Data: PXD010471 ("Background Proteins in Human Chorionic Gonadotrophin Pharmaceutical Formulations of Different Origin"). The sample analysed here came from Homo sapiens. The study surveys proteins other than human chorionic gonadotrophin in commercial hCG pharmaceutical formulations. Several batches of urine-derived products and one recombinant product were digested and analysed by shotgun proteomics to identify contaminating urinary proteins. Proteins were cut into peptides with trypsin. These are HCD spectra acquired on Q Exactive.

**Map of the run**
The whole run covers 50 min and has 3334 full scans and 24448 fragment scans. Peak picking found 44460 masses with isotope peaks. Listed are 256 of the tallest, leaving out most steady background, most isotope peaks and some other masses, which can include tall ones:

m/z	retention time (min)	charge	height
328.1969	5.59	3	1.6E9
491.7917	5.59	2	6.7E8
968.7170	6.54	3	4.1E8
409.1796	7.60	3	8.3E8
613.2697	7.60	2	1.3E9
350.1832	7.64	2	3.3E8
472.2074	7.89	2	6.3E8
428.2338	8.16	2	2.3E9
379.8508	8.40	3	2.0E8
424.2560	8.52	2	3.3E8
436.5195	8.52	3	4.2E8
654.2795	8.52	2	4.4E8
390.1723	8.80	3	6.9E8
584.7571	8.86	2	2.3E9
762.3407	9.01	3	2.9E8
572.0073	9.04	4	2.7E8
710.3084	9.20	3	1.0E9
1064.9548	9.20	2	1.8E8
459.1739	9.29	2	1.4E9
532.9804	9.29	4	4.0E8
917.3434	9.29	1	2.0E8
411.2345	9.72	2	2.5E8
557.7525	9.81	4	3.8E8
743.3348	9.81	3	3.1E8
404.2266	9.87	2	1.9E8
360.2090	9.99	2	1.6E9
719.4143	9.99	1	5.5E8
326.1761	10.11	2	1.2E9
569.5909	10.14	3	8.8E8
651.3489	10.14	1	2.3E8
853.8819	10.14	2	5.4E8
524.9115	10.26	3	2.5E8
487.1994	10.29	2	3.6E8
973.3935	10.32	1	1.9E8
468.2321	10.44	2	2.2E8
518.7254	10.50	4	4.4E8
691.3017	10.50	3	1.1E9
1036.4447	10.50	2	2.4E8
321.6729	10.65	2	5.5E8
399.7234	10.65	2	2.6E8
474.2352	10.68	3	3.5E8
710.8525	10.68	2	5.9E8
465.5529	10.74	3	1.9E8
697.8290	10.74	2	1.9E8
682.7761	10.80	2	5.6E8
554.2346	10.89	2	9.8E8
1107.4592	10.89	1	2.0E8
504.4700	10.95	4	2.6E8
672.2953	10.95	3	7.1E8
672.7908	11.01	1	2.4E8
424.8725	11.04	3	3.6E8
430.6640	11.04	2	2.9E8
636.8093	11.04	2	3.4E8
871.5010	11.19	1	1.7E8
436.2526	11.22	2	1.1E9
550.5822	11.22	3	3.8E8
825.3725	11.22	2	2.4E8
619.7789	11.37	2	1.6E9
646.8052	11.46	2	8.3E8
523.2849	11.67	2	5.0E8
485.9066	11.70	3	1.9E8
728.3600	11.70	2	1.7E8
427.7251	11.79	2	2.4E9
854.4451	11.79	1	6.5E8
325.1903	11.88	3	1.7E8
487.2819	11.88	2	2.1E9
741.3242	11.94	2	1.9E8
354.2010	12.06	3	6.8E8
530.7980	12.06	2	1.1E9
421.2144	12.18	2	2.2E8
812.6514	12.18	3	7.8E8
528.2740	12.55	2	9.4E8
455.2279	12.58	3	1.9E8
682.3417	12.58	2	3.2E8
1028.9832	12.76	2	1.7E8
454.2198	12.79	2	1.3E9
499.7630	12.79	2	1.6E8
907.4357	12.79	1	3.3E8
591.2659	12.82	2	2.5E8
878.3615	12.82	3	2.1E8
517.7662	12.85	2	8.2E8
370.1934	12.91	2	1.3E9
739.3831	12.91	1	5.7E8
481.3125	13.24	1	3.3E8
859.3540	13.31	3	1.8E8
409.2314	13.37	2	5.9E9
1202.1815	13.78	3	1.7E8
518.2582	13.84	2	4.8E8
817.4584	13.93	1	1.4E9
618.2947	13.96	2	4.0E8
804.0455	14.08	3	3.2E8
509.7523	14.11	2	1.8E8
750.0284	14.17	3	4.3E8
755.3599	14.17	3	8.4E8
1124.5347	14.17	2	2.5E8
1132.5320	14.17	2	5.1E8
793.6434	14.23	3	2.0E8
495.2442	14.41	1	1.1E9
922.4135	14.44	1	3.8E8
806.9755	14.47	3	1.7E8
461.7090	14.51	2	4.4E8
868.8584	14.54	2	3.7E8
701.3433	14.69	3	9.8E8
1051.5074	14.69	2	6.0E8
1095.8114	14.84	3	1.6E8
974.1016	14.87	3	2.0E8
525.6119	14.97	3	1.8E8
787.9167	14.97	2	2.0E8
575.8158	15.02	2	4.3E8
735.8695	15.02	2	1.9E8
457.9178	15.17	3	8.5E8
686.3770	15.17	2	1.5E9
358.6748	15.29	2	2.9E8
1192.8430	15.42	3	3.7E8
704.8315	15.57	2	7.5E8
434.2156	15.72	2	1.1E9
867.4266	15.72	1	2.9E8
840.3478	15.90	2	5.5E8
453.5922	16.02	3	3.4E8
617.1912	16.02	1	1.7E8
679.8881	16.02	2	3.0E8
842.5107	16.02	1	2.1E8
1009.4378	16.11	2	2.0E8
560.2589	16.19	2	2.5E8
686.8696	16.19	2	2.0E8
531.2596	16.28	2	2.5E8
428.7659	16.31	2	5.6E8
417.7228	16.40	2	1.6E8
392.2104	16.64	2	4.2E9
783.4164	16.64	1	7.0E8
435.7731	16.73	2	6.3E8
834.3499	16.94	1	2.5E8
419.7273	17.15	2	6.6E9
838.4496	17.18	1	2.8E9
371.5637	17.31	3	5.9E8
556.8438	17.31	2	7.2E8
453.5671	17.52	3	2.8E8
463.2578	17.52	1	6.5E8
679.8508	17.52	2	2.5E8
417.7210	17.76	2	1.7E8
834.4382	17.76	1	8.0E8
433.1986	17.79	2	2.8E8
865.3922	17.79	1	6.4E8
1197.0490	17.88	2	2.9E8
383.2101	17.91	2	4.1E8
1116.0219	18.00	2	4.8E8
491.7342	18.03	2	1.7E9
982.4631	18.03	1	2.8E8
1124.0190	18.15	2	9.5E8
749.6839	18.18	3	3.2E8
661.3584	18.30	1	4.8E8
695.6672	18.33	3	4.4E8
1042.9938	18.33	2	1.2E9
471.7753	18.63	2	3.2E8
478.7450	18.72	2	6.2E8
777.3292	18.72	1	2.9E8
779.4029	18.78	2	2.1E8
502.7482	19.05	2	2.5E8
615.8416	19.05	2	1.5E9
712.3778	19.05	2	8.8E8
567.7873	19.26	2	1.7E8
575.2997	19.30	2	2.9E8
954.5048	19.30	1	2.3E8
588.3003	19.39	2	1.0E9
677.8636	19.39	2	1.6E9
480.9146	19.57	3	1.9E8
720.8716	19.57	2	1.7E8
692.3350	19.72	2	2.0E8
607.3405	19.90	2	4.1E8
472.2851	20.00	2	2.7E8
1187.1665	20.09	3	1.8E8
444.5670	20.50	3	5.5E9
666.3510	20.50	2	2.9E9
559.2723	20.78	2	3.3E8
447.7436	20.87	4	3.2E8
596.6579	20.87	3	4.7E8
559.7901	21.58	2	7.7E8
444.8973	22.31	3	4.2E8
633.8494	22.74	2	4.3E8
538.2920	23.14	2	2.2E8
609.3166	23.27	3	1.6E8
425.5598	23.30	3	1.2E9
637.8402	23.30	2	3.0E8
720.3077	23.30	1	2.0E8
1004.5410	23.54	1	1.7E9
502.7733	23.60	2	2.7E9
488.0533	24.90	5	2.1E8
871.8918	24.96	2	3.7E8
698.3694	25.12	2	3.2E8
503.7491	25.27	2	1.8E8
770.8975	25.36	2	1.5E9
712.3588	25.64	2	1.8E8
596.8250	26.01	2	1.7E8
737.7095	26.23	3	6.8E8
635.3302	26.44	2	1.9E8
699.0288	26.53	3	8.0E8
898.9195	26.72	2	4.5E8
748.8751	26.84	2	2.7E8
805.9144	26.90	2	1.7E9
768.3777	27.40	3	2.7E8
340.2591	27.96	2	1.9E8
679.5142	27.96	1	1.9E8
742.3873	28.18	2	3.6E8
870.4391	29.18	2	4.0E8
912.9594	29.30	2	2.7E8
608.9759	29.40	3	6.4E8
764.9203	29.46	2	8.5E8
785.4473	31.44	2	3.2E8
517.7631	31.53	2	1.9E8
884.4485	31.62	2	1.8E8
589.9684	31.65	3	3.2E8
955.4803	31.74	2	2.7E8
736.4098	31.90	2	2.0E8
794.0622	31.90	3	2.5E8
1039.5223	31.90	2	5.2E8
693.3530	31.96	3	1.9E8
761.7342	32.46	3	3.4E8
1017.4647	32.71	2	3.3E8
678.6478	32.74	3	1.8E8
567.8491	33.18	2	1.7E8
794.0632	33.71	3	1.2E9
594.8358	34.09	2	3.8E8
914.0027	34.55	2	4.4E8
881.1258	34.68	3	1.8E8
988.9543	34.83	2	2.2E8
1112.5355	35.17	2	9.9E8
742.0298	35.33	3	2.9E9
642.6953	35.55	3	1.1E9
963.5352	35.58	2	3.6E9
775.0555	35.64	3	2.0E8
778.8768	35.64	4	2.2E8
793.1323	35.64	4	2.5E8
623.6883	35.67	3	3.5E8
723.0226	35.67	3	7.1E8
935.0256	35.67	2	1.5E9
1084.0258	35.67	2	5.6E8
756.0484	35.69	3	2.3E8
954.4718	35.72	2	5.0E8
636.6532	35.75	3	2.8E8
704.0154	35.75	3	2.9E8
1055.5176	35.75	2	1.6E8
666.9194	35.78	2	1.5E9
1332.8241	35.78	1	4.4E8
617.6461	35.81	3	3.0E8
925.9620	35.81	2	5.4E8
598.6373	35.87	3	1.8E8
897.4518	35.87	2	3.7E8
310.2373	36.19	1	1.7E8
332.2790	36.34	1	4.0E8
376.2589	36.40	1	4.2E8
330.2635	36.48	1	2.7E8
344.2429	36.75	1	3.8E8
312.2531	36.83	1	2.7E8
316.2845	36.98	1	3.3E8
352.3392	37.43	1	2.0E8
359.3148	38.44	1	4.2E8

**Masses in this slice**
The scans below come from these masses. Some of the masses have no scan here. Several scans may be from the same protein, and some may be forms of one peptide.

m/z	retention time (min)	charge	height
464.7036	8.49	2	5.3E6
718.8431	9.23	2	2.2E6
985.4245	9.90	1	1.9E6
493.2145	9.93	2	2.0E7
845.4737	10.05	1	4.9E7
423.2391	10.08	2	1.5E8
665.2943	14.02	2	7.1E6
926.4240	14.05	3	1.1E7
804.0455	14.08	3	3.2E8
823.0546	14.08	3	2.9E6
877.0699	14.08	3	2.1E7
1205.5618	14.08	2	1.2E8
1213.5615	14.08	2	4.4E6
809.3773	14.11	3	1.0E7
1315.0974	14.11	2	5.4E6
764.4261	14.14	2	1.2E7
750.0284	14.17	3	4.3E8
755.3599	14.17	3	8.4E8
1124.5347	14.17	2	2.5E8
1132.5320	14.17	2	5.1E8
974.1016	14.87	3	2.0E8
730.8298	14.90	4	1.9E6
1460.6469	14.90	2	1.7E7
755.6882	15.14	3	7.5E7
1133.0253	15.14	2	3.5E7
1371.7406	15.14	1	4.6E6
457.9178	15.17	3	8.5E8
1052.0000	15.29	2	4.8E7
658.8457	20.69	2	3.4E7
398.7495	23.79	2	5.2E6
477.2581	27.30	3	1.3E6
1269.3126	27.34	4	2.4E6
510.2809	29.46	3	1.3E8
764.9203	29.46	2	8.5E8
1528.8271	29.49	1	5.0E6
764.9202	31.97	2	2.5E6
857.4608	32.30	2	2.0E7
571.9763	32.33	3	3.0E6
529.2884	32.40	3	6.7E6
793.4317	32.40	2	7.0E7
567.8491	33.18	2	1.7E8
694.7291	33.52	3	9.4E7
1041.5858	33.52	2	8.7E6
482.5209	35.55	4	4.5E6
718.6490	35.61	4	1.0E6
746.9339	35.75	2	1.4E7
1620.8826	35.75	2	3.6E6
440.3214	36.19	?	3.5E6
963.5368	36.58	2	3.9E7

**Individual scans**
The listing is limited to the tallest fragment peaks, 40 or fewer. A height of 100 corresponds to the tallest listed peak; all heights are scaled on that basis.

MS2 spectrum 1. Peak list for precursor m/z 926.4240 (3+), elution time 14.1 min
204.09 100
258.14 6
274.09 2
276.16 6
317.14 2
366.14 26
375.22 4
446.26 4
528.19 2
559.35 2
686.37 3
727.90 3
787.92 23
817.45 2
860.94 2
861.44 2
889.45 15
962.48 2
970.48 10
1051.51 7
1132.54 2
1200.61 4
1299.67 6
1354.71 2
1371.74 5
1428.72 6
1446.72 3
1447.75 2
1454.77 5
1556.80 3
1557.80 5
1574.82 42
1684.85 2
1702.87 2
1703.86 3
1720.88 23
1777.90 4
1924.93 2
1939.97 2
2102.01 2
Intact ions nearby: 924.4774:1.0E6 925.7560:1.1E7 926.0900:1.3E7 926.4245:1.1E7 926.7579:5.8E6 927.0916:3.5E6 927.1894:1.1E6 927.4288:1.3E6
Fragment ions: 204.09 (HexNAc oxonium) | 258.14 (y2-H2O) | 276.16 (y2) | 317.14 (b2) | 366.14 (HexHexNAc oxonium) | 375.22 (y3) | 446.26 (y4) | 528.19 (Hex2HexNAc oxonium) | 559.35 (y5) | 686.37 (Y0++) | 787.92 (Y1++) | 860.94 (Y1+Fuc++) | 861.44 (Y1+Fuc++ M+1) | 889.45 (Y2++) | 962.48 (Y2+Fuc++) | 970.48 (Y3++) | 1051.51 (Y4++) | 1132.54 (Y5++) | 1371.74 (Y0) | 1574.82 (Y1) | 1720.88 (Y1+Fuc) | 1777.90 (Y2) | 2102.01 (Y4)
Hits:
1. C(cam)RPIN(HexNAc3Hex4Fuc1)ATLAVEK picked at isotope +2	0.90

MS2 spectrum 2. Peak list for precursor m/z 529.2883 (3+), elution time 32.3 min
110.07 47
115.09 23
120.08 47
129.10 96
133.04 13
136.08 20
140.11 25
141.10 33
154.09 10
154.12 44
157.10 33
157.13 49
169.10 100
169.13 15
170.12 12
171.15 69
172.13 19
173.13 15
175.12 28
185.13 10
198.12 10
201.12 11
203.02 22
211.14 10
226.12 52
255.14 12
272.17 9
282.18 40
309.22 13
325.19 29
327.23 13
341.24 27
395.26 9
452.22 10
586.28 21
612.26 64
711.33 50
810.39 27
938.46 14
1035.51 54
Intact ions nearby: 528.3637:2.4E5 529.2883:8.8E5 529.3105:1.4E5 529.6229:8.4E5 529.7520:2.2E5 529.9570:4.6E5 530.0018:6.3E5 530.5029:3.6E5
Fragment ions: 129.10 (a2) | 133.04 (immonium C(cam)) | 136.08 (immonium Y) | 157.10 (b2) | 175.12 (y1) | 282.18 (internal LPA) | 325.19 (internal PQV) | 395.26 (internal LPAL) | 452.22 (y3) | 612.26 (y4) | 711.33 (y5) | 810.39 (y6) | 938.46 (y7) | 1035.51 (y8)
Hits:
1. GVLPALPQVVC(cam)NYR	0.99

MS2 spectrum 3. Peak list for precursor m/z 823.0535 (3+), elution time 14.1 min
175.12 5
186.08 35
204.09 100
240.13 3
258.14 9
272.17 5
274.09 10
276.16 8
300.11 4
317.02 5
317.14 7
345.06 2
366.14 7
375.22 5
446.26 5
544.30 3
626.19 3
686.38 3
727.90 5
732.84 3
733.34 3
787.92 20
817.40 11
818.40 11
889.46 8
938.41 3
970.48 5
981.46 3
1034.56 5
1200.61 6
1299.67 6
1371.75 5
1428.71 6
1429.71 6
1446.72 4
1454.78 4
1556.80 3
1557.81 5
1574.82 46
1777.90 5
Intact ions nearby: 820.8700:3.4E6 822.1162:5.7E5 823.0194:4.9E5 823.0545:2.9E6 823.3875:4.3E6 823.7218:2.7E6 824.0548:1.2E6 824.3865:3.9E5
Fragment ions: 186.08 (HexNAc-H2O oxonium) | 204.09 (HexNAc oxonium) | 258.14 (y2-H2O) | 276.16 (y2) | 300.11 (b2-NH3) | 317.14 (b2) | 366.14 (HexHexNAc oxonium) | 375.22 (y3) | 446.26 (y4) | 686.38 (Y0++) | 787.92 (Y1++) | 889.46 (Y2++) | 970.48 (Y3++) | 1371.75 (Y0) | 1574.82 (Y1) | 1777.90 (Y2)
Hits:
1. C(cam)RPINATLAVEK, glycosylated (about 1095 Da of glycan, composition uncertain)	0.90

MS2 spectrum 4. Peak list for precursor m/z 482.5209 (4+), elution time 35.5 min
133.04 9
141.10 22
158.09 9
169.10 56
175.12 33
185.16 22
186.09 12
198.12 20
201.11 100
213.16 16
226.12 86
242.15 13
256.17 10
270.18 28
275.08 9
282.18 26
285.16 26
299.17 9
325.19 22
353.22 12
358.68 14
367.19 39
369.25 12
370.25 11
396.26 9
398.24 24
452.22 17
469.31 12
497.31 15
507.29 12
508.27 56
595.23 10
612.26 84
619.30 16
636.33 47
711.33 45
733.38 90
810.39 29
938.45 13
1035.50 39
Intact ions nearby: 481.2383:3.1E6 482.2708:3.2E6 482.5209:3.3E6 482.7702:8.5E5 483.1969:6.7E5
Fragment ions: 133.04 (immonium C(cam)) | 158.09 (y1-NH3) | 175.12 (y1) | 185.16 (a2) | 213.16 (b2) | 270.18 (internal GVL) | 282.18 (internal LPA) | 285.16 (internal QGV) | 299.17 (internal LQG) | 325.19 (internal PQV) | 370.25 (a4) | 398.24 (b4) | 452.22 (y3) | 469.31 (a5) | 497.31 (b5) | 507.29 (internal PALPQ) | 595.23 (y4-NH3) | 612.26 (y4) | 711.33 (y5) | 810.39 (y6) | 938.45 (y7) | 1035.50 (y8)
Hits:
1. VLQGVLPALPQVVC(cam)NYR picked at isotope +1	0.99

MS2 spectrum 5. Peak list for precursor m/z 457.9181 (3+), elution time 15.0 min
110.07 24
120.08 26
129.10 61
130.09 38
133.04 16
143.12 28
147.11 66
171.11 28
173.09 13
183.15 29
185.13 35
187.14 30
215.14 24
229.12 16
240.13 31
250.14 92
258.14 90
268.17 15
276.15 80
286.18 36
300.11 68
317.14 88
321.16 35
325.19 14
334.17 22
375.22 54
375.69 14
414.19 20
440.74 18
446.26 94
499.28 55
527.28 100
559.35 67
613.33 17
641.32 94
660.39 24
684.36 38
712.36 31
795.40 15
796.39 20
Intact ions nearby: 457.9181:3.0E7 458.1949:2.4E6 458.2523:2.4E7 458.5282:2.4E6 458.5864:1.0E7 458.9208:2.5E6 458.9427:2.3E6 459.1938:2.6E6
Fragment ions: 129.10 (y1-H2O) | 130.09 (y1-NH3) | 133.04 (a1) | 143.12 (internal AV-CO) | 147.11 (y1) | 171.11 (internal AV) | 173.09 (internal AT) | 185.13 (internal LA) | 187.14 (internal TL-CO) | 215.14 (internal TL) | 229.12 (internal VE) | 258.14 (y2-H2O) | 268.17 (internal ATL-H2O) | 276.15 (y2) | 286.18 (internal ATL) | 300.11 (b2-NH3) | 317.14 (b2) | 321.16 (b5++) | 325.19 (internal PIN) | 375.22 (y3) | 414.19 (b3) | 446.26 (y4) | 499.28 (a4) | 527.28 (b4) | 559.35 (y5) | 613.33 (a5) | 641.32 (b5) | 660.39 (y6) | 684.36 (a6) | 712.36 (b6) | 795.40 (b7-H2O)
Hits:
1. C(cam)RPINATLAVEK	0.99

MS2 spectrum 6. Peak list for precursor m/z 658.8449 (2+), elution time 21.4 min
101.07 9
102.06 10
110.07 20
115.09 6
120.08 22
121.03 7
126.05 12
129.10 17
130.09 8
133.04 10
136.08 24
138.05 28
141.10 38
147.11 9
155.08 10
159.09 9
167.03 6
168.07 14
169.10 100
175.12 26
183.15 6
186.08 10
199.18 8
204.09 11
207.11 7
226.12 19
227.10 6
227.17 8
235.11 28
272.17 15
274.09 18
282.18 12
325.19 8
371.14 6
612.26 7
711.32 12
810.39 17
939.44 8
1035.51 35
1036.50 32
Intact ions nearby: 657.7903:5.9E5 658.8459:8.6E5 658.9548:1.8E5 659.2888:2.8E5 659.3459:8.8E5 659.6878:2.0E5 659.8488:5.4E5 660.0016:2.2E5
Relative to scan 2, the neutral mass is about 269.17 Da lighter. Recurring here: that scan's y1, y4, y5, y6 and y8.
Fragment ions: 101.07 (immonium Q) | 133.04 (immonium C(cam)) | 136.08 (immonium Y) | 141.10 (a2) | 169.10 (b2) | 175.12 (y1) | 226.12 (internal PQ) | 282.18 (b3) | 325.19 (internal PQV) | 612.26 (y4) | 711.32 (y5) | 810.39 (y6) | 1035.51 (y8)
Hits:
1. PALPQVVC(cam)NYR	0.99

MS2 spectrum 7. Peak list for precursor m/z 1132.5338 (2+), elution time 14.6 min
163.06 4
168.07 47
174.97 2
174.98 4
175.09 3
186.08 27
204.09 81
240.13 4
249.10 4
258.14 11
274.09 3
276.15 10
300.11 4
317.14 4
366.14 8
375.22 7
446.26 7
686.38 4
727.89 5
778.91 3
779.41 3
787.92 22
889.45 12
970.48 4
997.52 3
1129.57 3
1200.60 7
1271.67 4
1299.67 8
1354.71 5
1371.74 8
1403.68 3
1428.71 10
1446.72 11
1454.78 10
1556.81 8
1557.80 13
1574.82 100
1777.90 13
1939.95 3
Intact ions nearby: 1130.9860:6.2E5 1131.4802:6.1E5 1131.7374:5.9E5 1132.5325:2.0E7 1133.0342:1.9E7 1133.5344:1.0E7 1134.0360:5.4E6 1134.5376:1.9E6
Fragment ions: 168.07 (HexNAc-2H2O oxonium) | 186.08 (HexNAc-H2O oxonium) | 204.09 (HexNAc oxonium) | 258.14 (y2-H2O) | 276.15 (y2) | 300.11 (b2-NH3) | 317.14 (b2) | 366.14 (HexHexNAc oxonium) | 375.22 (y3) | 446.26 (y4) | 686.38 (Y0++) | 787.92 (Y1++) | 889.45 (Y2++) | 970.48 (Y3++) | 997.52 (b9) | 1371.74 (Y0) | 1574.82 (Y1) | 1777.90 (Y2) | 1939.95 (Y3)
Hits:
1. C(cam)RPIN(HexNAc2Hex3)ATLAVEK	0.90

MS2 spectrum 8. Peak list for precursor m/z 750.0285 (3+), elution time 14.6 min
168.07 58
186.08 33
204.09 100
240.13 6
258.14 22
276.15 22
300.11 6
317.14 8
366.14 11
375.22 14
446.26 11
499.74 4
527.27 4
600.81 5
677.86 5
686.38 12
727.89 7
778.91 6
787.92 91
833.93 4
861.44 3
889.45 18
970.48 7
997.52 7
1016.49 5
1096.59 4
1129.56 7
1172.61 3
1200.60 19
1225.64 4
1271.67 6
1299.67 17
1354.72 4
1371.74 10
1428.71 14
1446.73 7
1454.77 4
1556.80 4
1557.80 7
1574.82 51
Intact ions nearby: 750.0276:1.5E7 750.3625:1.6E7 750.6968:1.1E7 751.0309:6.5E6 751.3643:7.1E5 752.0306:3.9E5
Fragment ions: 168.07 (HexNAc-2H2O oxonium) | 186.08 (HexNAc-H2O oxonium) | 204.09 (HexNAc oxonium) | 258.14 (y2-H2O) | 276.15 (y2) | 300.11 (b2-NH3) | 317.14 (b2) | 366.14 (HexHexNAc oxonium) | 375.22 (y3) | 446.26 (y4) | 527.27 (b4) | 686.38 (Y0++) | 787.92 (Y1++) | 889.45 (Y2++) | 970.48 (Y3++) | 997.52 (b9) | 1096.59 (b10) | 1225.64 (b11) | 1371.74 (Y0) | 1574.82 (Y1)
Hits:
1. C(cam)RPIN(HexNAc2Hex2Fuc1)ATLAVEK	0.90

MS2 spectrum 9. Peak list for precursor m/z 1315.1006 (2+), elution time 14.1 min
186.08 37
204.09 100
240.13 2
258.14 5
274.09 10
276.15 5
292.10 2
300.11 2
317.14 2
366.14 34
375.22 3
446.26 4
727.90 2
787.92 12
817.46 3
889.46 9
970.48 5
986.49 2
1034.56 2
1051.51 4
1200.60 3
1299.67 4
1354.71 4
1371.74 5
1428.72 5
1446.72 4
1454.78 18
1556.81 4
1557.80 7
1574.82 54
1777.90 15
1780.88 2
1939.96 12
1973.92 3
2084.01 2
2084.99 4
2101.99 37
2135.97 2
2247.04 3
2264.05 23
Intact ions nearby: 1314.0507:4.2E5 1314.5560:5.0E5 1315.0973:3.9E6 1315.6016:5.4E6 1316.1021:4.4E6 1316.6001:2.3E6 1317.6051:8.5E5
Fragment ions: 186.08 (HexNAc-H2O oxonium) | 204.09 (HexNAc oxonium) | 258.14 (y2-H2O) | 276.15 (y2) | 300.11 (b2-NH3) | 317.14 (b2) | 366.14 (HexHexNAc oxonium) | 375.22 (y3) | 446.26 (y4) | 787.92 (Y1++) | 889.46 (Y2++) | 970.48 (Y3++) | 1051.51 (Y4++) | 1371.74 (Y0) | 1574.82 (Y1) | 1777.90 (Y2) | 1939.96 (Y3) | 2101.99 (Y4) | 2264.05 (Y5)
Hits:
1. C(cam)RPINATLAVEK plus an N-glycan near 1257 Da; its composition is open	0.90

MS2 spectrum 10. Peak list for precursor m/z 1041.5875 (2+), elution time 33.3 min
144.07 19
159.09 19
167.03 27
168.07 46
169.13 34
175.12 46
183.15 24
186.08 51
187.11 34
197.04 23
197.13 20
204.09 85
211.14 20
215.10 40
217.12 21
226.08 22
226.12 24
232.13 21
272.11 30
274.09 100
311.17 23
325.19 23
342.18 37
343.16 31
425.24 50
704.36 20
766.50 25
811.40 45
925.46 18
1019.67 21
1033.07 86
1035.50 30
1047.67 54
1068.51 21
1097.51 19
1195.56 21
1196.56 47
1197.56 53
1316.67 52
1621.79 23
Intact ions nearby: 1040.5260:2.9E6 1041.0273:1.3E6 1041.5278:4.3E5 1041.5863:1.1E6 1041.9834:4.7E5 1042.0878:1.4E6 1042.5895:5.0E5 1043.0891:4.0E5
Against scan 6, the neutral mass is about 765.49 Da heavier. Shared peaks include that scan's y1 and y8. Shifted by that mass: scan 6's b3 to 1047.67 (b10 here).
Fragment ions: 175.12 (y1) | 325.19 (internal PQV) | 766.50 (b7) | 1019.67 (a10) | 1033.07 (p-NH3++) | 1035.50 (y8) | 1047.67 (b10) | 1316.67 (y11)
Hits:
1. RVLQGVLPALPQVVC(cam)NYR	0.60

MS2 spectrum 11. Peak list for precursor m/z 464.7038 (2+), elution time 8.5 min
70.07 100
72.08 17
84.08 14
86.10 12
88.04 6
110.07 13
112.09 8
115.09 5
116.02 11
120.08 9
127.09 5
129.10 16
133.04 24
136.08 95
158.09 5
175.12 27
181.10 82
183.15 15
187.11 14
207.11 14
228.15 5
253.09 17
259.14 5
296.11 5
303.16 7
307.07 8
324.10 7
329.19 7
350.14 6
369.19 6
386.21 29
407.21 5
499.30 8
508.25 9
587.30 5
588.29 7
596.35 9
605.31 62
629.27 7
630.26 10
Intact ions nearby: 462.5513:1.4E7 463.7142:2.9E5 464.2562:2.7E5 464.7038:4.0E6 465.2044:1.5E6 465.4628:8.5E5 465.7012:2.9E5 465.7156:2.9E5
Fragment ions: 70.07 (immonium P) | 112.09 (immonium R-NH3) | 133.04 (immonium C(cam)) | 136.08 (immonium Y) | 158.09 (y1-NH3) | 175.12 (y1) | 259.14 (y2-NH3) | 296.11 (a2) | 303.16 (y5++) | 324.10 (b2) | 407.21 (y3) | 508.25 (y4) | 587.30 (y5-H2O) | 588.29 (y5-NH3) | 605.31 (y5)
Hits:
1. YC(cam)PTMTR	0.95

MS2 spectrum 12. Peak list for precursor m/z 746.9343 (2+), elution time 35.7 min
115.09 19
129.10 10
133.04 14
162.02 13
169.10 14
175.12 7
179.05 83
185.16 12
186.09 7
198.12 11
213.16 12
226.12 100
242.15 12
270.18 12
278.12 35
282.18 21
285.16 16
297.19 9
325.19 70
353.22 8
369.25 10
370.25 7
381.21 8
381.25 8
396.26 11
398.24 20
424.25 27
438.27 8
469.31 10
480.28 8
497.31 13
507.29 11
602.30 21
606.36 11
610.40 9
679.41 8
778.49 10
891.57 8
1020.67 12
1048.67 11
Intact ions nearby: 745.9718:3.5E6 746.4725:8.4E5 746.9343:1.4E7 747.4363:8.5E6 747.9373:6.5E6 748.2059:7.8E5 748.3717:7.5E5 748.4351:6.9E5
Fragment ions: 133.04 (immonium C(cam)) | 179.05 (y1) | 185.16 (a2) | 213.16 (b2) | 270.18 (internal GVL) | 278.12 (y2) | 282.18 (internal LPA) | 285.16 (internal QGV) | 325.19 (internal PQV) | 370.25 (a4) | 381.21 (b4-NH3) | 381.25 (internal VLPA) | 398.24 (b4) | 424.25 (internal PQVV) | 438.27 (internal LPQV) | 469.31 (a5) | 480.28 (b5-NH3) | 497.31 (b5) | 507.29 (internal PALPQ) | 602.30 (y5) | 606.36 (internal PALPQV) | 610.40 (b6) | 778.49 (b8) | 891.57 (b9)
Hits:
1. VLQGVLPALPQVVC(cam)	0.98

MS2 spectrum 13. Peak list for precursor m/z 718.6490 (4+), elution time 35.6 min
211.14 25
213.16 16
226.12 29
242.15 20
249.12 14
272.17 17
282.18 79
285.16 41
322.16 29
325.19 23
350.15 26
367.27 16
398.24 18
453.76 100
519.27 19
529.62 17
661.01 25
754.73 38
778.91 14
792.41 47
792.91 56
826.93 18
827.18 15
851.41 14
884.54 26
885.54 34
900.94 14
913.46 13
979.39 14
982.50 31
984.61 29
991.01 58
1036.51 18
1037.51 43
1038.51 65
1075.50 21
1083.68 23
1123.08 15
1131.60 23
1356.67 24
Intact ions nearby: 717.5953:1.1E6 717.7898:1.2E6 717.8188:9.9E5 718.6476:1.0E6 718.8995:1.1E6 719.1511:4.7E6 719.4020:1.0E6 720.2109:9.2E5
Fragment ions: 213.16 (b2) | 282.18 (internal LPA) | 285.16 (internal QGV) | 325.19 (internal PQV) | 398.24 (b4) | 453.76 (y7++) | 661.01 (y16+++) | 754.73 (y19+++) | 982.50 (y16-NH3++) | 991.01 (y16++) | 1123.08 (y19-NH3++) | 1131.60 (y19++)
Hits:
1. VLQGVLPALPQVVCNYRDVRFESIR	0.80

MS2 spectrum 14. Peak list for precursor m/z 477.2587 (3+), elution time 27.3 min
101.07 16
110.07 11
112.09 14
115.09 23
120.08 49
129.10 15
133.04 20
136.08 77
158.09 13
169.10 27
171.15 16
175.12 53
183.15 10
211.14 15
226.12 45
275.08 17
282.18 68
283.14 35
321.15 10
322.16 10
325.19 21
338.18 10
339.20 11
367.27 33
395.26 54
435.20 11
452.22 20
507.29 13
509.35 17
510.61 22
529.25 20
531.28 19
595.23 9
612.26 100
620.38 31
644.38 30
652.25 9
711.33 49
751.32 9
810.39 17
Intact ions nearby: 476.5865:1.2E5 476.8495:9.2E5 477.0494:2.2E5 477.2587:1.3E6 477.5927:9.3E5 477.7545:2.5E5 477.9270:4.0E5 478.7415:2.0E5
Against scan 6, the neutral mass is about 113.08 Da heavier. Shared peaks include that scan's y1, y4, y5 and y6. Moved by the same mass: that scan's b2 to 282.18 (b3 here), b3 to 395.26 (b4 here).
Fragment ions: 101.07 (immonium Q) | 112.09 (immonium R-NH3) | 133.04 (immonium C(cam)) | 136.08 (immonium Y) | 158.09 (y1-NH3) | 169.10 (internal PA) | 175.12 (y1) | 183.15 (a2) | 211.14 (b2) | 226.12 (internal PQ) | 275.08 (internal C(cam)N) | 282.18 (b3) | 321.15 (y2-NH3) | 325.19 (internal PQV) | 338.18 (y2) | 339.20 (internal LPQ) | 367.27 (a4) | 395.26 (b4) | 435.20 (y3-NH3) | 452.22 (y3) | 507.29 (internal PALPQ) | 595.23 (y4-NH3) | 612.26 (y4) | 620.38 (b6) | 711.33 (y5) | 810.39 (y6)
Hits:
1. LPALPQVVC(cam)NYR	0.99

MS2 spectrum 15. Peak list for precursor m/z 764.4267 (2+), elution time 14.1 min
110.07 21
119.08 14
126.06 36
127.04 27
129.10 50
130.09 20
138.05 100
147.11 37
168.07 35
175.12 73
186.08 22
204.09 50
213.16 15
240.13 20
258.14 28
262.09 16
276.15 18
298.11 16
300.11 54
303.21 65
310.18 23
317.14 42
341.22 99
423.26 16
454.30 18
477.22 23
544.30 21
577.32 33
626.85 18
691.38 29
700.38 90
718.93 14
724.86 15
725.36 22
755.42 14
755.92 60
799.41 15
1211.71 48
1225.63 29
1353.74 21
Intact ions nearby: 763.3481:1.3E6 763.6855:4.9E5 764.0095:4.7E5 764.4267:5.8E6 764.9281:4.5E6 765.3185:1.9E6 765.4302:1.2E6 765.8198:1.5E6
Fragment ions: 129.10 (y1-H2O) | 130.09 (y1-NH3) | 147.11 (y1) | 258.14 (y2-H2O) | 276.15 (y2) | 300.11 (b2-NH3) | 317.14 (b2) | 577.32 (b10++) | 626.85 (b11++) | 691.38 (b12++) | 755.42 (p-H2O++) | 755.92 (p-NH3++) | 1211.71 (y11) | 1353.74 (y12-H2O)
Hits:
1. RC(cam)RPINATLAVEK	0.65

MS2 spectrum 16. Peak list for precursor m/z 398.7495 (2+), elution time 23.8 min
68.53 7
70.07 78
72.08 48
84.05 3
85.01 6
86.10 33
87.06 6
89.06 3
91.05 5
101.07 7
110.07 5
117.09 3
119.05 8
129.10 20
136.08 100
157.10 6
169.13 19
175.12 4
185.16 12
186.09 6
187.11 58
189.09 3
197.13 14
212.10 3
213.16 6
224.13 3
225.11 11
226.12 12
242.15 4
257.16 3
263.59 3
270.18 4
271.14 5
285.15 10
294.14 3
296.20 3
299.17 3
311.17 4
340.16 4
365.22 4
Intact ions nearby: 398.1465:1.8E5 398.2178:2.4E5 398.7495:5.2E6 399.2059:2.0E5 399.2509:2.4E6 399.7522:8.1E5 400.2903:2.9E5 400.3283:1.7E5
Fragment ions: -
Hits: unknown

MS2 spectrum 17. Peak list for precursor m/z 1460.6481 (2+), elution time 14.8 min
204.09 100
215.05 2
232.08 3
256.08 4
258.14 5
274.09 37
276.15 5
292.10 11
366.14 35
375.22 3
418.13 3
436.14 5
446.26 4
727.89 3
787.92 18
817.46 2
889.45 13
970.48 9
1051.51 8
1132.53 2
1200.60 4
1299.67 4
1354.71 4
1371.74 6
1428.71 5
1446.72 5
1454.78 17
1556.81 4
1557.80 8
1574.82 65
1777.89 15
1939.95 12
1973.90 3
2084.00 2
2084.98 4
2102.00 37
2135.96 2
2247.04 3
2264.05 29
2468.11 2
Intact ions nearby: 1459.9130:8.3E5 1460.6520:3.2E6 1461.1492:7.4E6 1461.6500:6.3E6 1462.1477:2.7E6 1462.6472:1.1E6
Fragment ions: 204.09 (HexNAc oxonium) | 258.14 (y2-H2O) | 274.09 (NeuAc-H2O oxonium) | 276.15 (y2) | 292.10 (NeuAc oxonium) | 366.14 (HexHexNAc oxonium) | 375.22 (y3) | 446.26 (y4) | 787.92 (Y1++) | 889.45 (Y2++) | 970.48 (Y3++) | 1051.51 (Y4++) | 1132.53 (Y5++) | 1371.74 (Y0) | 1574.82 (Y1) | 1777.89 (Y2) | 1939.95 (Y3) | 2102.00 (Y4) | 2264.05 (Y5)
Hits:
1. C(cam)RPINATLAVEK, glycosylated (about 1549 Da of glycan, composition uncertain)	0.90

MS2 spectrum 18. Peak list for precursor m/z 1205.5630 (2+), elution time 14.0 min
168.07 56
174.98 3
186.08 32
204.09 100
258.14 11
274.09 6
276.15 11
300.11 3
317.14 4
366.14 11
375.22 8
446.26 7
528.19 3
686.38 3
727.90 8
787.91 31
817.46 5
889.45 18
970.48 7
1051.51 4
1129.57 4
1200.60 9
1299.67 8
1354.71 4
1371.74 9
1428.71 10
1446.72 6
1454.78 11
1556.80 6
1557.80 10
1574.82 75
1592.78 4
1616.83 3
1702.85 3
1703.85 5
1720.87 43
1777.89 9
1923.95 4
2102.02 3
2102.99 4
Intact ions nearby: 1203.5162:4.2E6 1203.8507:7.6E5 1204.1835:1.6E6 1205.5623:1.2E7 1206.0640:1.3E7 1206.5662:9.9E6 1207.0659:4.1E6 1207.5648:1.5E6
Fragment ions: 168.07 (HexNAc-2H2O oxonium) | 186.08 (HexNAc-H2O oxonium) | 204.09 (HexNAc oxonium) | 258.14 (y2-H2O) | 276.15 (y2) | 300.11 (b2-NH3) | 317.14 (b2) | 366.14 (HexHexNAc oxonium) | 375.22 (y3) | 446.26 (y4) | 528.19 (Hex2HexNAc oxonium) | 686.38 (Y0++) | 787.91 (Y1++) | 889.45 (Y2++) | 970.48 (Y3++) | 1051.51 (Y4++) | 1371.74 (Y0) | 1574.82 (Y1) | 1720.87 (Y1+Fuc) | 1777.89 (Y2) | 1923.95 (Y2+Fuc) | 2102.02 (Y4)
Hits:
1. C(cam)RPIN(HexNAc2Hex3Fuc1)ATLAVEK	0.90

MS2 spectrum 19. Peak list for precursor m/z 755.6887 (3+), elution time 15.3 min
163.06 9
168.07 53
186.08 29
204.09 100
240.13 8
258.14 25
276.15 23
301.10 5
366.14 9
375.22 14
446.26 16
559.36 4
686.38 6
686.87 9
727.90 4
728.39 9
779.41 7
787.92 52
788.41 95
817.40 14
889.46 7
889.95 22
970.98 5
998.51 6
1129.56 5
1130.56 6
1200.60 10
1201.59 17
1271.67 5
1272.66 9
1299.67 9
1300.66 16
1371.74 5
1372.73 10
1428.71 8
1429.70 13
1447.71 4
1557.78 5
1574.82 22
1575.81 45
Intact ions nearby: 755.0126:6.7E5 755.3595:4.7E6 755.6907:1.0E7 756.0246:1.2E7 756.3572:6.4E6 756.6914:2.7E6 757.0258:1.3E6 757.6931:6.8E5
Fragment ions: 168.07 (HexNAc-2H2O oxonium) | 186.08 (HexNAc-H2O oxonium) | 204.09 (HexNAc oxonium) | 258.14 (y2-H2O) | 276.15 (y2) | 366.14 (HexHexNAc oxonium) | 375.22 (y3) | 446.26 (y4) | 559.36 (y5) | 686.38 (Y0++) | 686.87 (Y0++ M+1) | 787.92 (Y1++) | 788.41 (Y1++ M+1) | 889.46 (Y2++) | 1371.74 (Y0) | 1574.82 (Y1)
Hits:
1. C(cam)RPIN(HexNAc2Hex3)ATLAVEK picked at isotope +1	0.90

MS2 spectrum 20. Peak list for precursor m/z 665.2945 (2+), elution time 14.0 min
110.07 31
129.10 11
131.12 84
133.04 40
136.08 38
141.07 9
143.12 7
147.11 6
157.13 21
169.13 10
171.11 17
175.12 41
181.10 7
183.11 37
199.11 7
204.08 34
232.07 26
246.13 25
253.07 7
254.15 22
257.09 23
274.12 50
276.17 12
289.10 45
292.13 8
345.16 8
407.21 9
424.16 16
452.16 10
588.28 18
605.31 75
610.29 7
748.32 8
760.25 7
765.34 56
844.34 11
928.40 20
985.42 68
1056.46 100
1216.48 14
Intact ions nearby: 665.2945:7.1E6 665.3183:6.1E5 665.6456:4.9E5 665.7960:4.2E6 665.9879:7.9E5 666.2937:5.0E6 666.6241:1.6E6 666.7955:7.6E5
Relative to scan 11, the neutral mass is about 401.18 Da heavier. The peaks in common include that scan's y1, y3 and y5.
Fragment ions: 133.04 (immonium C(cam)) | 136.08 (immonium Y) | 171.11 (internal PT-CO) | 175.12 (y1) | 181.10 (internal PT-H2O) | 199.11 (internal PT) | 204.08 (internal C(cam)A-CO) | 232.07 (internal C(cam)A) | 246.13 (a2) | 274.12 (b2) | 276.17 (y2) | 289.10 (internal C(cam)AG) | 292.13 (internal AGY) | 345.16 (b3) | 407.21 (y3) | 452.16 (internal C(cam)AGY) | 588.28 (y5-NH3) | 605.31 (y5) | 748.32 (y6-NH3) | 765.34 (y6) | 928.40 (y7) | 985.42 (y8) | 1056.46 (y9) | 1216.48 (y10)
Hits:
1. IC(cam)AGYC(cam)PTMTR	0.99

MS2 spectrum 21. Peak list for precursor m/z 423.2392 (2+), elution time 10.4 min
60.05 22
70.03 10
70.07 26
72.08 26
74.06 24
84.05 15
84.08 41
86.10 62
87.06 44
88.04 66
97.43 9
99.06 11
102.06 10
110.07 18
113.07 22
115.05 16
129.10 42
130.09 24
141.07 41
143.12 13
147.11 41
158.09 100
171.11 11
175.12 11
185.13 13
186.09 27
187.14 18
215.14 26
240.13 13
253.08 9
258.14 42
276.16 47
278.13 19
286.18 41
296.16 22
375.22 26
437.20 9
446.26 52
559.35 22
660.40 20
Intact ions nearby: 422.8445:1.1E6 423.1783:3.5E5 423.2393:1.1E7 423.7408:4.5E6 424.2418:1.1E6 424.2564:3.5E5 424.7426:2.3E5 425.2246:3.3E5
Compared with scan 5, the neutral mass is about 526.27 Da lighter. Recurring here: that scan's y1, y2, y3, y4, y5 and y6. Moved by the same mass: that scan's b6 to 186.09 (b2 here).
Fragment ions: 72.08 (immonium V) | 74.06 (immonium T) | 84.05 (immonium E-H2O) | 84.08 (immonium K-NH3) | 86.10 (immonium L/I) | 87.06 (a1) | 102.06 (immonium E) | 129.10 (y1-H2O) | 130.09 (y1-NH3) | 143.12 (internal AV-CO) | 147.11 (y1) | 158.09 (a2) | 171.11 (internal AV) | 185.13 (internal LA) | 186.09 (b2) | 187.14 (internal TL-CO) | 215.14 (internal TL) | 258.14 (y2-H2O) | 276.16 (y2) | 286.18 (internal ATL) | 375.22 (y3) | 446.26 (y4) | 559.35 (y5) | 660.40 (y6)
Hits:
1. NATLAVEK	0.99

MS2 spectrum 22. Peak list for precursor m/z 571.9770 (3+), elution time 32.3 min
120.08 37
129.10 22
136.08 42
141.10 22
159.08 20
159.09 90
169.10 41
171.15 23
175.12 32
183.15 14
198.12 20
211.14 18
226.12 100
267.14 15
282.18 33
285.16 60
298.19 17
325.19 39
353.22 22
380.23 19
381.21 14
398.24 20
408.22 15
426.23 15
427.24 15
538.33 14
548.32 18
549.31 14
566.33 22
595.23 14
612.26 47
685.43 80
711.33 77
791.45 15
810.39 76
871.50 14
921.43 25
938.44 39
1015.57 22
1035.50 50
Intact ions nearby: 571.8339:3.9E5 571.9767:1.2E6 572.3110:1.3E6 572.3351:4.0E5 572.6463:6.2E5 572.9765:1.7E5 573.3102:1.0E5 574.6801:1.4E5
Relative to scan 2, the neutral mass is about 128.07 Da heavier. The peaks in common include scan 2's y1, y4, y5, y6, y7 and y8. Shifted by that mass: scan 2's b2 to 285.16 (b3 here).
Fragment ions: 136.08 (immonium Y) | 141.10 (internal PA-CO) | 169.10 (internal PA) | 175.12 (y1) | 183.15 (internal LP-CO) | 198.12 (internal PQ-CO) | 211.14 (internal LP) | 226.12 (internal PQ) | 267.14 (b3-H2O) | 282.18 (internal LPA) | 285.16 (b3) | 325.19 (internal PQV) | 380.23 (b4-H2O) | 381.21 (b4-NH3) | 398.24 (b4) | 538.33 (a6) | 548.32 (b6-H2O) | 549.31 (b6-NH3) | 566.33 (b6) | 595.23 (y4-NH3) | 612.26 (y4) | 711.33 (y5) | 810.39 (y6) | 921.43 (y7-NH3) | 938.44 (y7) | 1035.50 (y8)
Hits:
1. QGVLPALPQVVC(cam)NYR	0.99

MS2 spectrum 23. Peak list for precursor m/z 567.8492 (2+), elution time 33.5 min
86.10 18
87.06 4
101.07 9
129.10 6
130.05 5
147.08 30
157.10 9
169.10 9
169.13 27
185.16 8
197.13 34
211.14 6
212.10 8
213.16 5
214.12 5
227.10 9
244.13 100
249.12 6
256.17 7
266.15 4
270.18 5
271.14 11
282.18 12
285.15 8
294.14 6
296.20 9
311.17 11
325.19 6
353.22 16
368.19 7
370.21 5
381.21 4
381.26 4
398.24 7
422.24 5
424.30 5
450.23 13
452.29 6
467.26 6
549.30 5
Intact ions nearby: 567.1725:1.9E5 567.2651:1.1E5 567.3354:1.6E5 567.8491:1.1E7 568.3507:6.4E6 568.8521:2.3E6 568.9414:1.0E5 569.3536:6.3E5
Compared with scan 12, this peptide measures about 358.17 Da lighter. Recurring here: that scan's b2 and b4. Shifted by that mass: scan 12's y5 to 244.13 (y2 here).
Fragment ions: 86.10 (immonium L/I) | 101.07 (immonium Q) | 129.10 (internal GV-CO) | 130.05 (y1-NH3) | 147.08 (y1) | 157.10 (internal GV) | 169.10 (internal PA) | 185.16 (a2) | 211.14 (internal LP) | 213.16 (b2) | 227.10 (y2-NH3) | 244.13 (y2) | 270.18 (internal GVL) | 282.18 (internal LPA) | 285.15 (internal QGV) | 381.21 (b4-NH3) | 398.24 (b4)
Hits:
1. VLQGVLPALPQ	0.70

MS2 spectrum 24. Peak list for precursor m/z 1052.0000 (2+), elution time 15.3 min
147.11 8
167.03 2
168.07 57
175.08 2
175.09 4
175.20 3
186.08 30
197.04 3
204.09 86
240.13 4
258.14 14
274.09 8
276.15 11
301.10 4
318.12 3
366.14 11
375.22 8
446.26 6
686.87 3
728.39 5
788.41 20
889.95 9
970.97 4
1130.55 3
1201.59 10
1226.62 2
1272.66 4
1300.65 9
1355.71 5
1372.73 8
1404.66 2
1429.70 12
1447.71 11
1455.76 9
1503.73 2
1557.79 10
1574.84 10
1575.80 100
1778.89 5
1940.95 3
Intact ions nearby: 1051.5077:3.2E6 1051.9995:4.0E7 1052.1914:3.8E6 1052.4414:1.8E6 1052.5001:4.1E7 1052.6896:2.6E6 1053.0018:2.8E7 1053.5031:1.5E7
Fragment ions: -
Hits: unidentified

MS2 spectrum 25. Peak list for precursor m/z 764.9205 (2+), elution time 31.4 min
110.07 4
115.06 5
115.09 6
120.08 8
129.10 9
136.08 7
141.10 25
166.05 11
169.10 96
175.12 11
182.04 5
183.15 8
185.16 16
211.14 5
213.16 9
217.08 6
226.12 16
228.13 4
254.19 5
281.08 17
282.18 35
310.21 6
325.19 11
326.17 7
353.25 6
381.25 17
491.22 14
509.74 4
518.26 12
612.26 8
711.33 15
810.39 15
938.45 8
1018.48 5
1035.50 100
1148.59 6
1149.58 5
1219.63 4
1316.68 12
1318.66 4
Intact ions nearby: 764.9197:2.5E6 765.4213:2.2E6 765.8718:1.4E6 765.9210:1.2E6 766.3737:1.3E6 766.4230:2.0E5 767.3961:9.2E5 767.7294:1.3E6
Relative to scan 2, the neutral mass is about 57.02 Da lighter. The peaks in common include that scan's y1, y4, y5, y6, y7 and y8.
Fragment ions: 136.08 (immonium Y) | 141.10 (internal PA-CO) | 169.10 (internal PA) | 175.12 (y1) | 183.15 (internal LP-CO) | 185.16 (a2) | 211.14 (internal LP) | 213.16 (b2) | 226.12 (internal PQ) | 228.13 (internal QV) | 282.18 (internal LPA) | 310.21 (b3) | 325.19 (internal PQV) | 353.25 (a4) | 381.25 (b4) | 509.74 (y8-NH3++) | 518.26 (y8++) | 612.26 (y4) | 711.33 (y5) | 810.39 (y6) | 938.45 (y7) | 1018.48 (y8-NH3) | 1035.50 (y8) | 1148.59 (y9) | 1219.63 (y10) | 1316.68 (y11)
Hits:
1. VLPALPQVVC(cam)NYR	0.99

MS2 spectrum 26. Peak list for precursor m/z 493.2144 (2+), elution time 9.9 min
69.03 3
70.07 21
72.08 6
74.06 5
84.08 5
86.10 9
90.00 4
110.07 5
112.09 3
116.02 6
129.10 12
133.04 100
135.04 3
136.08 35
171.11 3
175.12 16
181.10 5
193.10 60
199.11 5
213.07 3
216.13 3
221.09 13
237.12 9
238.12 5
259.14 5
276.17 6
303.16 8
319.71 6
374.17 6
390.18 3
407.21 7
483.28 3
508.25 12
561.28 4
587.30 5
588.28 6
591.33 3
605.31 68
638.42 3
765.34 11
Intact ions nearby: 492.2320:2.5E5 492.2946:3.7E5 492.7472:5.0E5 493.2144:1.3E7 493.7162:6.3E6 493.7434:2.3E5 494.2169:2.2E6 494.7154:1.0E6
Against scan 11, the neutral mass is about 57.02 Da heavier. Recurring here: that scan's y1, y3, y4, y5 and y5++.
Fragment ions: 70.07 (immonium P) | 74.06 (immonium T) | 112.09 (immonium R-NH3) | 133.04 (immonium C(cam)) | 136.08 (immonium Y) | 171.11 (internal PT-CO) | 175.12 (y1) | 181.10 (internal PT-H2O) | 193.10 (a2) | 199.11 (internal PT) | 221.09 (b2) | 259.14 (y2-NH3) | 276.17 (y2) | 303.16 (y5++) | 374.17 (y6-H2O++) | 390.18 (y3-NH3) | 407.21 (y3) | 508.25 (y4) | 587.30 (y5-H2O) | 588.28 (y5-NH3) | 605.31 (y5) | 765.34 (y6)
Hits:
1. GYC(cam)PTMTR	0.99

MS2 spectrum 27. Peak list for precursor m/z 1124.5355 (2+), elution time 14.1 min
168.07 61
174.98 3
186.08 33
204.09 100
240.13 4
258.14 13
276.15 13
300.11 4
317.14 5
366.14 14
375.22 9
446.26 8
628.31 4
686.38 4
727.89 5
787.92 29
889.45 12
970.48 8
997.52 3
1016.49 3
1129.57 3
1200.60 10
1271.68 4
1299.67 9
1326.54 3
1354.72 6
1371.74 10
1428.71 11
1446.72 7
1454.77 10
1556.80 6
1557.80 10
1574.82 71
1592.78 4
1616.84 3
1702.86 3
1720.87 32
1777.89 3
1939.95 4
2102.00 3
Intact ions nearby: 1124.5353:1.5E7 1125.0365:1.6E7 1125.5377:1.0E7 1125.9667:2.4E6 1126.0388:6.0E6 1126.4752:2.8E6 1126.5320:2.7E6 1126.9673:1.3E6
Fragment ions: 168.07 (HexNAc-2H2O oxonium) | 186.08 (HexNAc-H2O oxonium) | 204.09 (HexNAc oxonium) | 258.14 (y2-H2O) | 276.15 (y2) | 300.11 (b2-NH3) | 317.14 (b2) | 366.14 (HexHexNAc oxonium) | 375.22 (y3) | 446.26 (y4) | 686.38 (Y0++) | 787.92 (Y1++) | 889.45 (Y2++) | 970.48 (Y3++) | 997.52 (b9) | 1371.74 (Y0) | 1574.82 (Y1) | 1720.87 (Y1+Fuc) | 1777.89 (Y2) | 1939.95 (Y3) | 2102.00 (Y4)
Hits:
1. C(cam)RPIN(HexNAc2Hex2Fuc1)ATLAVEK	0.90

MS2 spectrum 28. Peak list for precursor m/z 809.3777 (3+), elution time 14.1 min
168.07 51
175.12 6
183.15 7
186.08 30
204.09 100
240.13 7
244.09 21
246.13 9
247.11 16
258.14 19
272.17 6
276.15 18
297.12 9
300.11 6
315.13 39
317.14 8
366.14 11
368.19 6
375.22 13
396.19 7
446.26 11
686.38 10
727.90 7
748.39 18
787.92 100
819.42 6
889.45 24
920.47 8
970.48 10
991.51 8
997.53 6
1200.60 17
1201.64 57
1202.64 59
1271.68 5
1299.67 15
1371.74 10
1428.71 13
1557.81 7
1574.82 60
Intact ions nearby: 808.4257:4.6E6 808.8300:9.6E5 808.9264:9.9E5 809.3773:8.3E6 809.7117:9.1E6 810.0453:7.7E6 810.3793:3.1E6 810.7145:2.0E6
Fragment ions: 168.07 (HexNAc-2H2O oxonium) | 186.08 (HexNAc-H2O oxonium) | 204.09 (HexNAc oxonium) | 258.14 (y2-H2O) | 276.15 (y2) | 300.11 (b2-NH3) | 317.14 (b2) | 366.14 (HexHexNAc oxonium) | 375.22 (y3) | 396.19 (b3-H2O) | 446.26 (y4) | 686.38 (Y0++) | 787.92 (Y1++) | 889.45 (Y2++) | 970.48 (Y3++) | 997.53 (b9) | 1371.74 (Y0) | 1574.82 (Y1)
Hits:
1. C(cam)RPIN(HexNAc2Hex4)ATLAVEK	0.90

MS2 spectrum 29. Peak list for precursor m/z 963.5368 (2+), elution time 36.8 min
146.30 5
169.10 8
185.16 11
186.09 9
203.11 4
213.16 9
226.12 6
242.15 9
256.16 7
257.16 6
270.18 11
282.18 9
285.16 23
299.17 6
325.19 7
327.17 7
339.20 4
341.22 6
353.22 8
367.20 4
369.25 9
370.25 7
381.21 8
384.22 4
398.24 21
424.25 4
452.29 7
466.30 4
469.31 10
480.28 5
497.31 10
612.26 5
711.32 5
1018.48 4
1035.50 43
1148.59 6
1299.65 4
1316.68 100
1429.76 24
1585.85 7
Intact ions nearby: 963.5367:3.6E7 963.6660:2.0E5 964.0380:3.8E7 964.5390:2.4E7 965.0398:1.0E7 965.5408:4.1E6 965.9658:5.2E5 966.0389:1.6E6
Relative to scan 22, the neutral mass is about 212.15 Da heavier. Shared peaks include scan 22's y4, y5 and y8. Shifted by that mass: scan 22's b3 to 497.31 (b5 here).
Fragment ions: 169.10 (internal PA) | 185.16 (a2) | 186.09 (internal QG) | 213.16 (b2) | 226.12 (internal PQ) | 242.15 (internal LQ) | 270.18 (internal GVL) | 282.18 (internal LPA) | 285.16 (internal QGV) | 299.17 (internal LQG) | 325.19 (internal PQV) | 339.20 (internal LPQ) | 341.22 (b3) | 370.25 (a4) | 381.21 (b4-NH3) | 398.24 (b4) | 424.25 (internal PQVV) | 469.31 (a5) | 480.28 (b5-NH3) | 497.31 (b5) | 612.26 (y4) | 711.32 (y5) | 1018.48 (y8-NH3) | 1035.50 (y8) | 1148.59 (y9) | 1299.65 (y11-NH3) | 1316.68 (y11) | 1429.76 (y12) | 1585.85 (y14)
Hits:
1. VLQGVLPALPQVVC(cam)NYR	0.99

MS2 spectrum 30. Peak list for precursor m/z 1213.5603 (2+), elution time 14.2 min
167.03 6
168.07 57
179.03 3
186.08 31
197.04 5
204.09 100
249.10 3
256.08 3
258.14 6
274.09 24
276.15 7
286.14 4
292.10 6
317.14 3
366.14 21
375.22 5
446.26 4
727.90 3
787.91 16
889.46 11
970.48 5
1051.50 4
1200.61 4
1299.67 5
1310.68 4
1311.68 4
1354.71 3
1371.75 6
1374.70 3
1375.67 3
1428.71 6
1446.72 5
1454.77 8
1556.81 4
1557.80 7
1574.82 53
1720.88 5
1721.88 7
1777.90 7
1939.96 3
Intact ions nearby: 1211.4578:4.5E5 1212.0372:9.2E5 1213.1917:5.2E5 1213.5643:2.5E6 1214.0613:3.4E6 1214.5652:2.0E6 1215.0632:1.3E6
Fragment ions: 168.07 (HexNAc-2H2O oxonium) | 186.08 (HexNAc-H2O oxonium) | 204.09 (HexNAc oxonium) | 258.14 (y2-H2O) | 276.15 (y2) | 317.14 (b2) | 366.14 (HexHexNAc oxonium) | 375.22 (y3) | 446.26 (y4) | 787.91 (Y1++) | 889.46 (Y2++) | 970.48 (Y3++) | 1051.50 (Y4++) | 1371.75 (Y0) | 1574.82 (Y1) | 1777.90 (Y2) | 1939.96 (Y3)
Hits:
1. C(cam)RPINATLAVEK, glycosylated (about 1054 Da of glycan, composition uncertain)	0.90

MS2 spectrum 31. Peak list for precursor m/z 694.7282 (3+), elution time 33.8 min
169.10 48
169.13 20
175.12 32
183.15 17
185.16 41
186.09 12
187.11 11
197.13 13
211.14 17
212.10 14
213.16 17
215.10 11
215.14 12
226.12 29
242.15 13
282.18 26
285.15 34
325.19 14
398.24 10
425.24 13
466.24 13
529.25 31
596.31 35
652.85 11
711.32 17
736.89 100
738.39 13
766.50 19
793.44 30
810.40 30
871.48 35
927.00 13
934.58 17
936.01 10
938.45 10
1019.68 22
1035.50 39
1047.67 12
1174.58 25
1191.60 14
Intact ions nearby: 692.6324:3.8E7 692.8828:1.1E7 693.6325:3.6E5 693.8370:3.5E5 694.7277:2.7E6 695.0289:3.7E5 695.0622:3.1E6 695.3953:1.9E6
Fragment ions: -
Hits: none found

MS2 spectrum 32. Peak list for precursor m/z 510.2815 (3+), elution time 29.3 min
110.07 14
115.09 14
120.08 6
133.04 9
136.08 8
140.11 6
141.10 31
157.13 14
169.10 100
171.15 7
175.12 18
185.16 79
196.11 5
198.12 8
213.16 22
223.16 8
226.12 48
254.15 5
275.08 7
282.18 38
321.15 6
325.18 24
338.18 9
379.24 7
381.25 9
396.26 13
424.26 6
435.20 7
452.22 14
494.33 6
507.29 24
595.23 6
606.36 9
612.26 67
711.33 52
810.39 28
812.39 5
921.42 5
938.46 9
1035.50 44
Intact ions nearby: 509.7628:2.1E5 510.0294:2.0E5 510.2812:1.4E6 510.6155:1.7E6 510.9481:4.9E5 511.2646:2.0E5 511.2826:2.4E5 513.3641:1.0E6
Same neutral mass as scan 25, at another charge, but 2 min earlier. Recurring here: that scan's b2, b4, y1, y4, y5, y6, y7 and y8.
Fragment ions: 133.04 (immonium C(cam)) | 136.08 (immonium Y) | 141.10 (internal PA-CO) | 169.10 (internal PA) | 175.12 (y1) | 185.16 (a2) | 198.12 (internal PQ-CO) | 213.16 (b2) | 226.12 (internal PQ) | 275.08 (internal C(cam)N) | 282.18 (internal LPA) | 321.15 (y2-NH3) | 325.18 (internal PQV) | 338.18 (y2) | 379.24 (internal PALP) | 381.25 (b4) | 424.26 (internal PQVV) | 435.20 (y3-NH3) | 452.22 (y3) | 494.33 (b5) | 507.29 (internal PALPQ) | 595.23 (y4-NH3) | 606.36 (internal PALPQV) | 612.26 (y4) | 711.33 (y5) | 810.39 (y6) | 921.42 (y7-NH3) | 938.46 (y7) | 1035.50 (y8)
Hits:
1. VLPALPQVVC(cam)NYR	0.99

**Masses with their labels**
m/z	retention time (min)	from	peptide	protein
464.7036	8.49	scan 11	YC(cam)PTMTR	CGB3 (or a close relative)
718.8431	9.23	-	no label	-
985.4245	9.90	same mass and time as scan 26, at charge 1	GYC(cam)PTMTR	CGB3 (or a close relative)
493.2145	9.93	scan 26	GYC(cam)PTMTR	CGB3 (or a close relative)
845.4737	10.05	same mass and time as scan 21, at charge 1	NATLAVEK	CGB3 (or a close relative)
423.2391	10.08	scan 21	NATLAVEK	CGB3 (or a close relative)
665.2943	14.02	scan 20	IC(cam)AGYC(cam)PTMTR	CGB3 (or a close relative)
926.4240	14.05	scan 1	C(cam)RPIN(HexNAc3Hex4Fuc1)ATLAVEK picked at isotope +2	CGB3 (or a close relative)
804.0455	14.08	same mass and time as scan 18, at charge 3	C(cam)RPIN(HexNAc2Hex3Fuc1)ATLAVEK	CGB3 (or a close relative)
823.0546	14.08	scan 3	C(cam)RPINATLAVEK carrying about 1095 Da of N-glycan of unsettled composition	CGB3 (or a close relative)
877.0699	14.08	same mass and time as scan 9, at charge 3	C(cam)RPINATLAVEK with an N-glycan of about 1257 Da, composition not settled	CGB3 (or a close relative)
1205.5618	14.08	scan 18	C(cam)RPIN(HexNAc2Hex3Fuc1)ATLAVEK	CGB3 (or a close relative)
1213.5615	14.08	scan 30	C(cam)RPINATLAVEK with an N-glycan of about 1054 Da, composition not settled	CGB3 (or a close relative)
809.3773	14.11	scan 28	C(cam)RPIN(HexNAc2Hex4)ATLAVEK	CGB3 (or a close relative)
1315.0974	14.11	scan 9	C(cam)RPINATLAVEK plus an N-glycan near 1257 Da; its composition is open	CGB3 (or a close relative)
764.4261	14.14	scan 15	RC(cam)RPINATLAVEK (uncertain)	CGB3 (or a close relative), if the peptide is right
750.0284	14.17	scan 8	C(cam)RPIN(HexNAc2Hex2Fuc1)ATLAVEK	CGB3 (or a close relative)
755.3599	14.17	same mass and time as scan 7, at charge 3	C(cam)RPIN(HexNAc2Hex3)ATLAVEK	CGB3 (or a close relative)
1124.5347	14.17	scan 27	C(cam)RPIN(HexNAc2Hex2Fuc1)ATLAVEK	CGB3 (or a close relative)
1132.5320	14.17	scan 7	C(cam)RPIN(HexNAc2Hex3)ATLAVEK	CGB3 (or a close relative)
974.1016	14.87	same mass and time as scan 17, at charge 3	C(cam)RPINATLAVEK, glycosylated (about 1549 Da of glycan, composition uncertain)	CGB3 (or a close relative)
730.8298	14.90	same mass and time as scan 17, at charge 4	C(cam)RPINATLAVEK carrying about 1549 Da of N-glycan of unsettled composition	CGB3 (or a close relative)
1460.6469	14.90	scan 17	C(cam)RPINATLAVEK carrying about 1549 Da of N-glycan of unsettled composition	CGB3 (or a close relative)
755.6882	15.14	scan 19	C(cam)RPIN(HexNAc2Hex3)ATLAVEK picked at isotope +1	CGB3 (or a close relative)
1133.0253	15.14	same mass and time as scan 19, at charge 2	C(cam)RPIN(HexNAc2Hex3)ATLAVEK picked at isotope +1	CGB3 (or a close relative)
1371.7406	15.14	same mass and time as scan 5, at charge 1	C(cam)RPINATLAVEK	CGB3 (or a close relative)
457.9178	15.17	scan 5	C(cam)RPINATLAVEK	CGB3 (or a close relative)
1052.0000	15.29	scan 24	no label	-
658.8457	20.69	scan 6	PALPQVVC(cam)NYR	CGB3 (or a close relative)
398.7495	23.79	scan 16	no label	-
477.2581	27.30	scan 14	LPALPQVVC(cam)NYR	CGB3 (or a close relative)
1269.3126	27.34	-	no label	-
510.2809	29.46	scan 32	VLPALPQVVC(cam)NYR	CGB3 (or a close relative)
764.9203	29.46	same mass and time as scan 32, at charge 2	VLPALPQVVC(cam)NYR	CGB3 (or a close relative)
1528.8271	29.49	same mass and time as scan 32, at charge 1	VLPALPQVVC(cam)NYR	CGB3 (or a close relative)
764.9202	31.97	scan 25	VLPALPQVVC(cam)NYR	CGB3 (or a close relative)
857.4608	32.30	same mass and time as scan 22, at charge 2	QGVLPALPQVVC(cam)NYR	CGB3 (or a close relative)
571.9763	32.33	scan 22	QGVLPALPQVVC(cam)NYR	CGB3 (or a close relative)
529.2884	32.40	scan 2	GVLPALPQVVC(cam)NYR	CGB3 (or a close relative)
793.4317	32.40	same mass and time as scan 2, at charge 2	GVLPALPQVVC(cam)NYR	CGB3 (or a close relative)
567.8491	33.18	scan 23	VLQGVLPALPQ (uncertain)	CGB3 (or a close relative), if the peptide is right
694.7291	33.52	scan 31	no label	-
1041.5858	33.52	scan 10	RVLQGVLPALPQVVC(cam)NYR (uncertain)	CGB3 (or a close relative), if the peptide is right
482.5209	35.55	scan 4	VLQGVLPALPQVVC(cam)NYR picked at isotope +1	CGB3 (or a close relative)
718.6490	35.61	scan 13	VLQGVLPALPQVVCNYRDVRFESIR (uncertain)	CGB3 (or a close relative), if the peptide is right
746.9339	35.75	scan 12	VLQGVLPALPQVVC(cam)	CGB3 (or a close relative)
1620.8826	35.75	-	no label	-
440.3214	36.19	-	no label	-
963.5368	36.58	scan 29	VLQGVLPALPQVVC(cam)NYR	CGB3 (or a close relative)

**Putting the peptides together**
- Scans 1, 2, 3, 4, 5, 6, 7, 8, 9, 11, 12, 14, 17, 18, 19, 20, 21, 22, 25, 26, 27, 28, 29, 30 and 32: 12 peptides of Choriogonadotropin subunit beta 3 (CGB3, P0DN86). These scans cover residues 29-40 and 53-80 of its 165 residues. Each could also come from a close relative. Scans 10, 13, 15 and 23 may belong here too.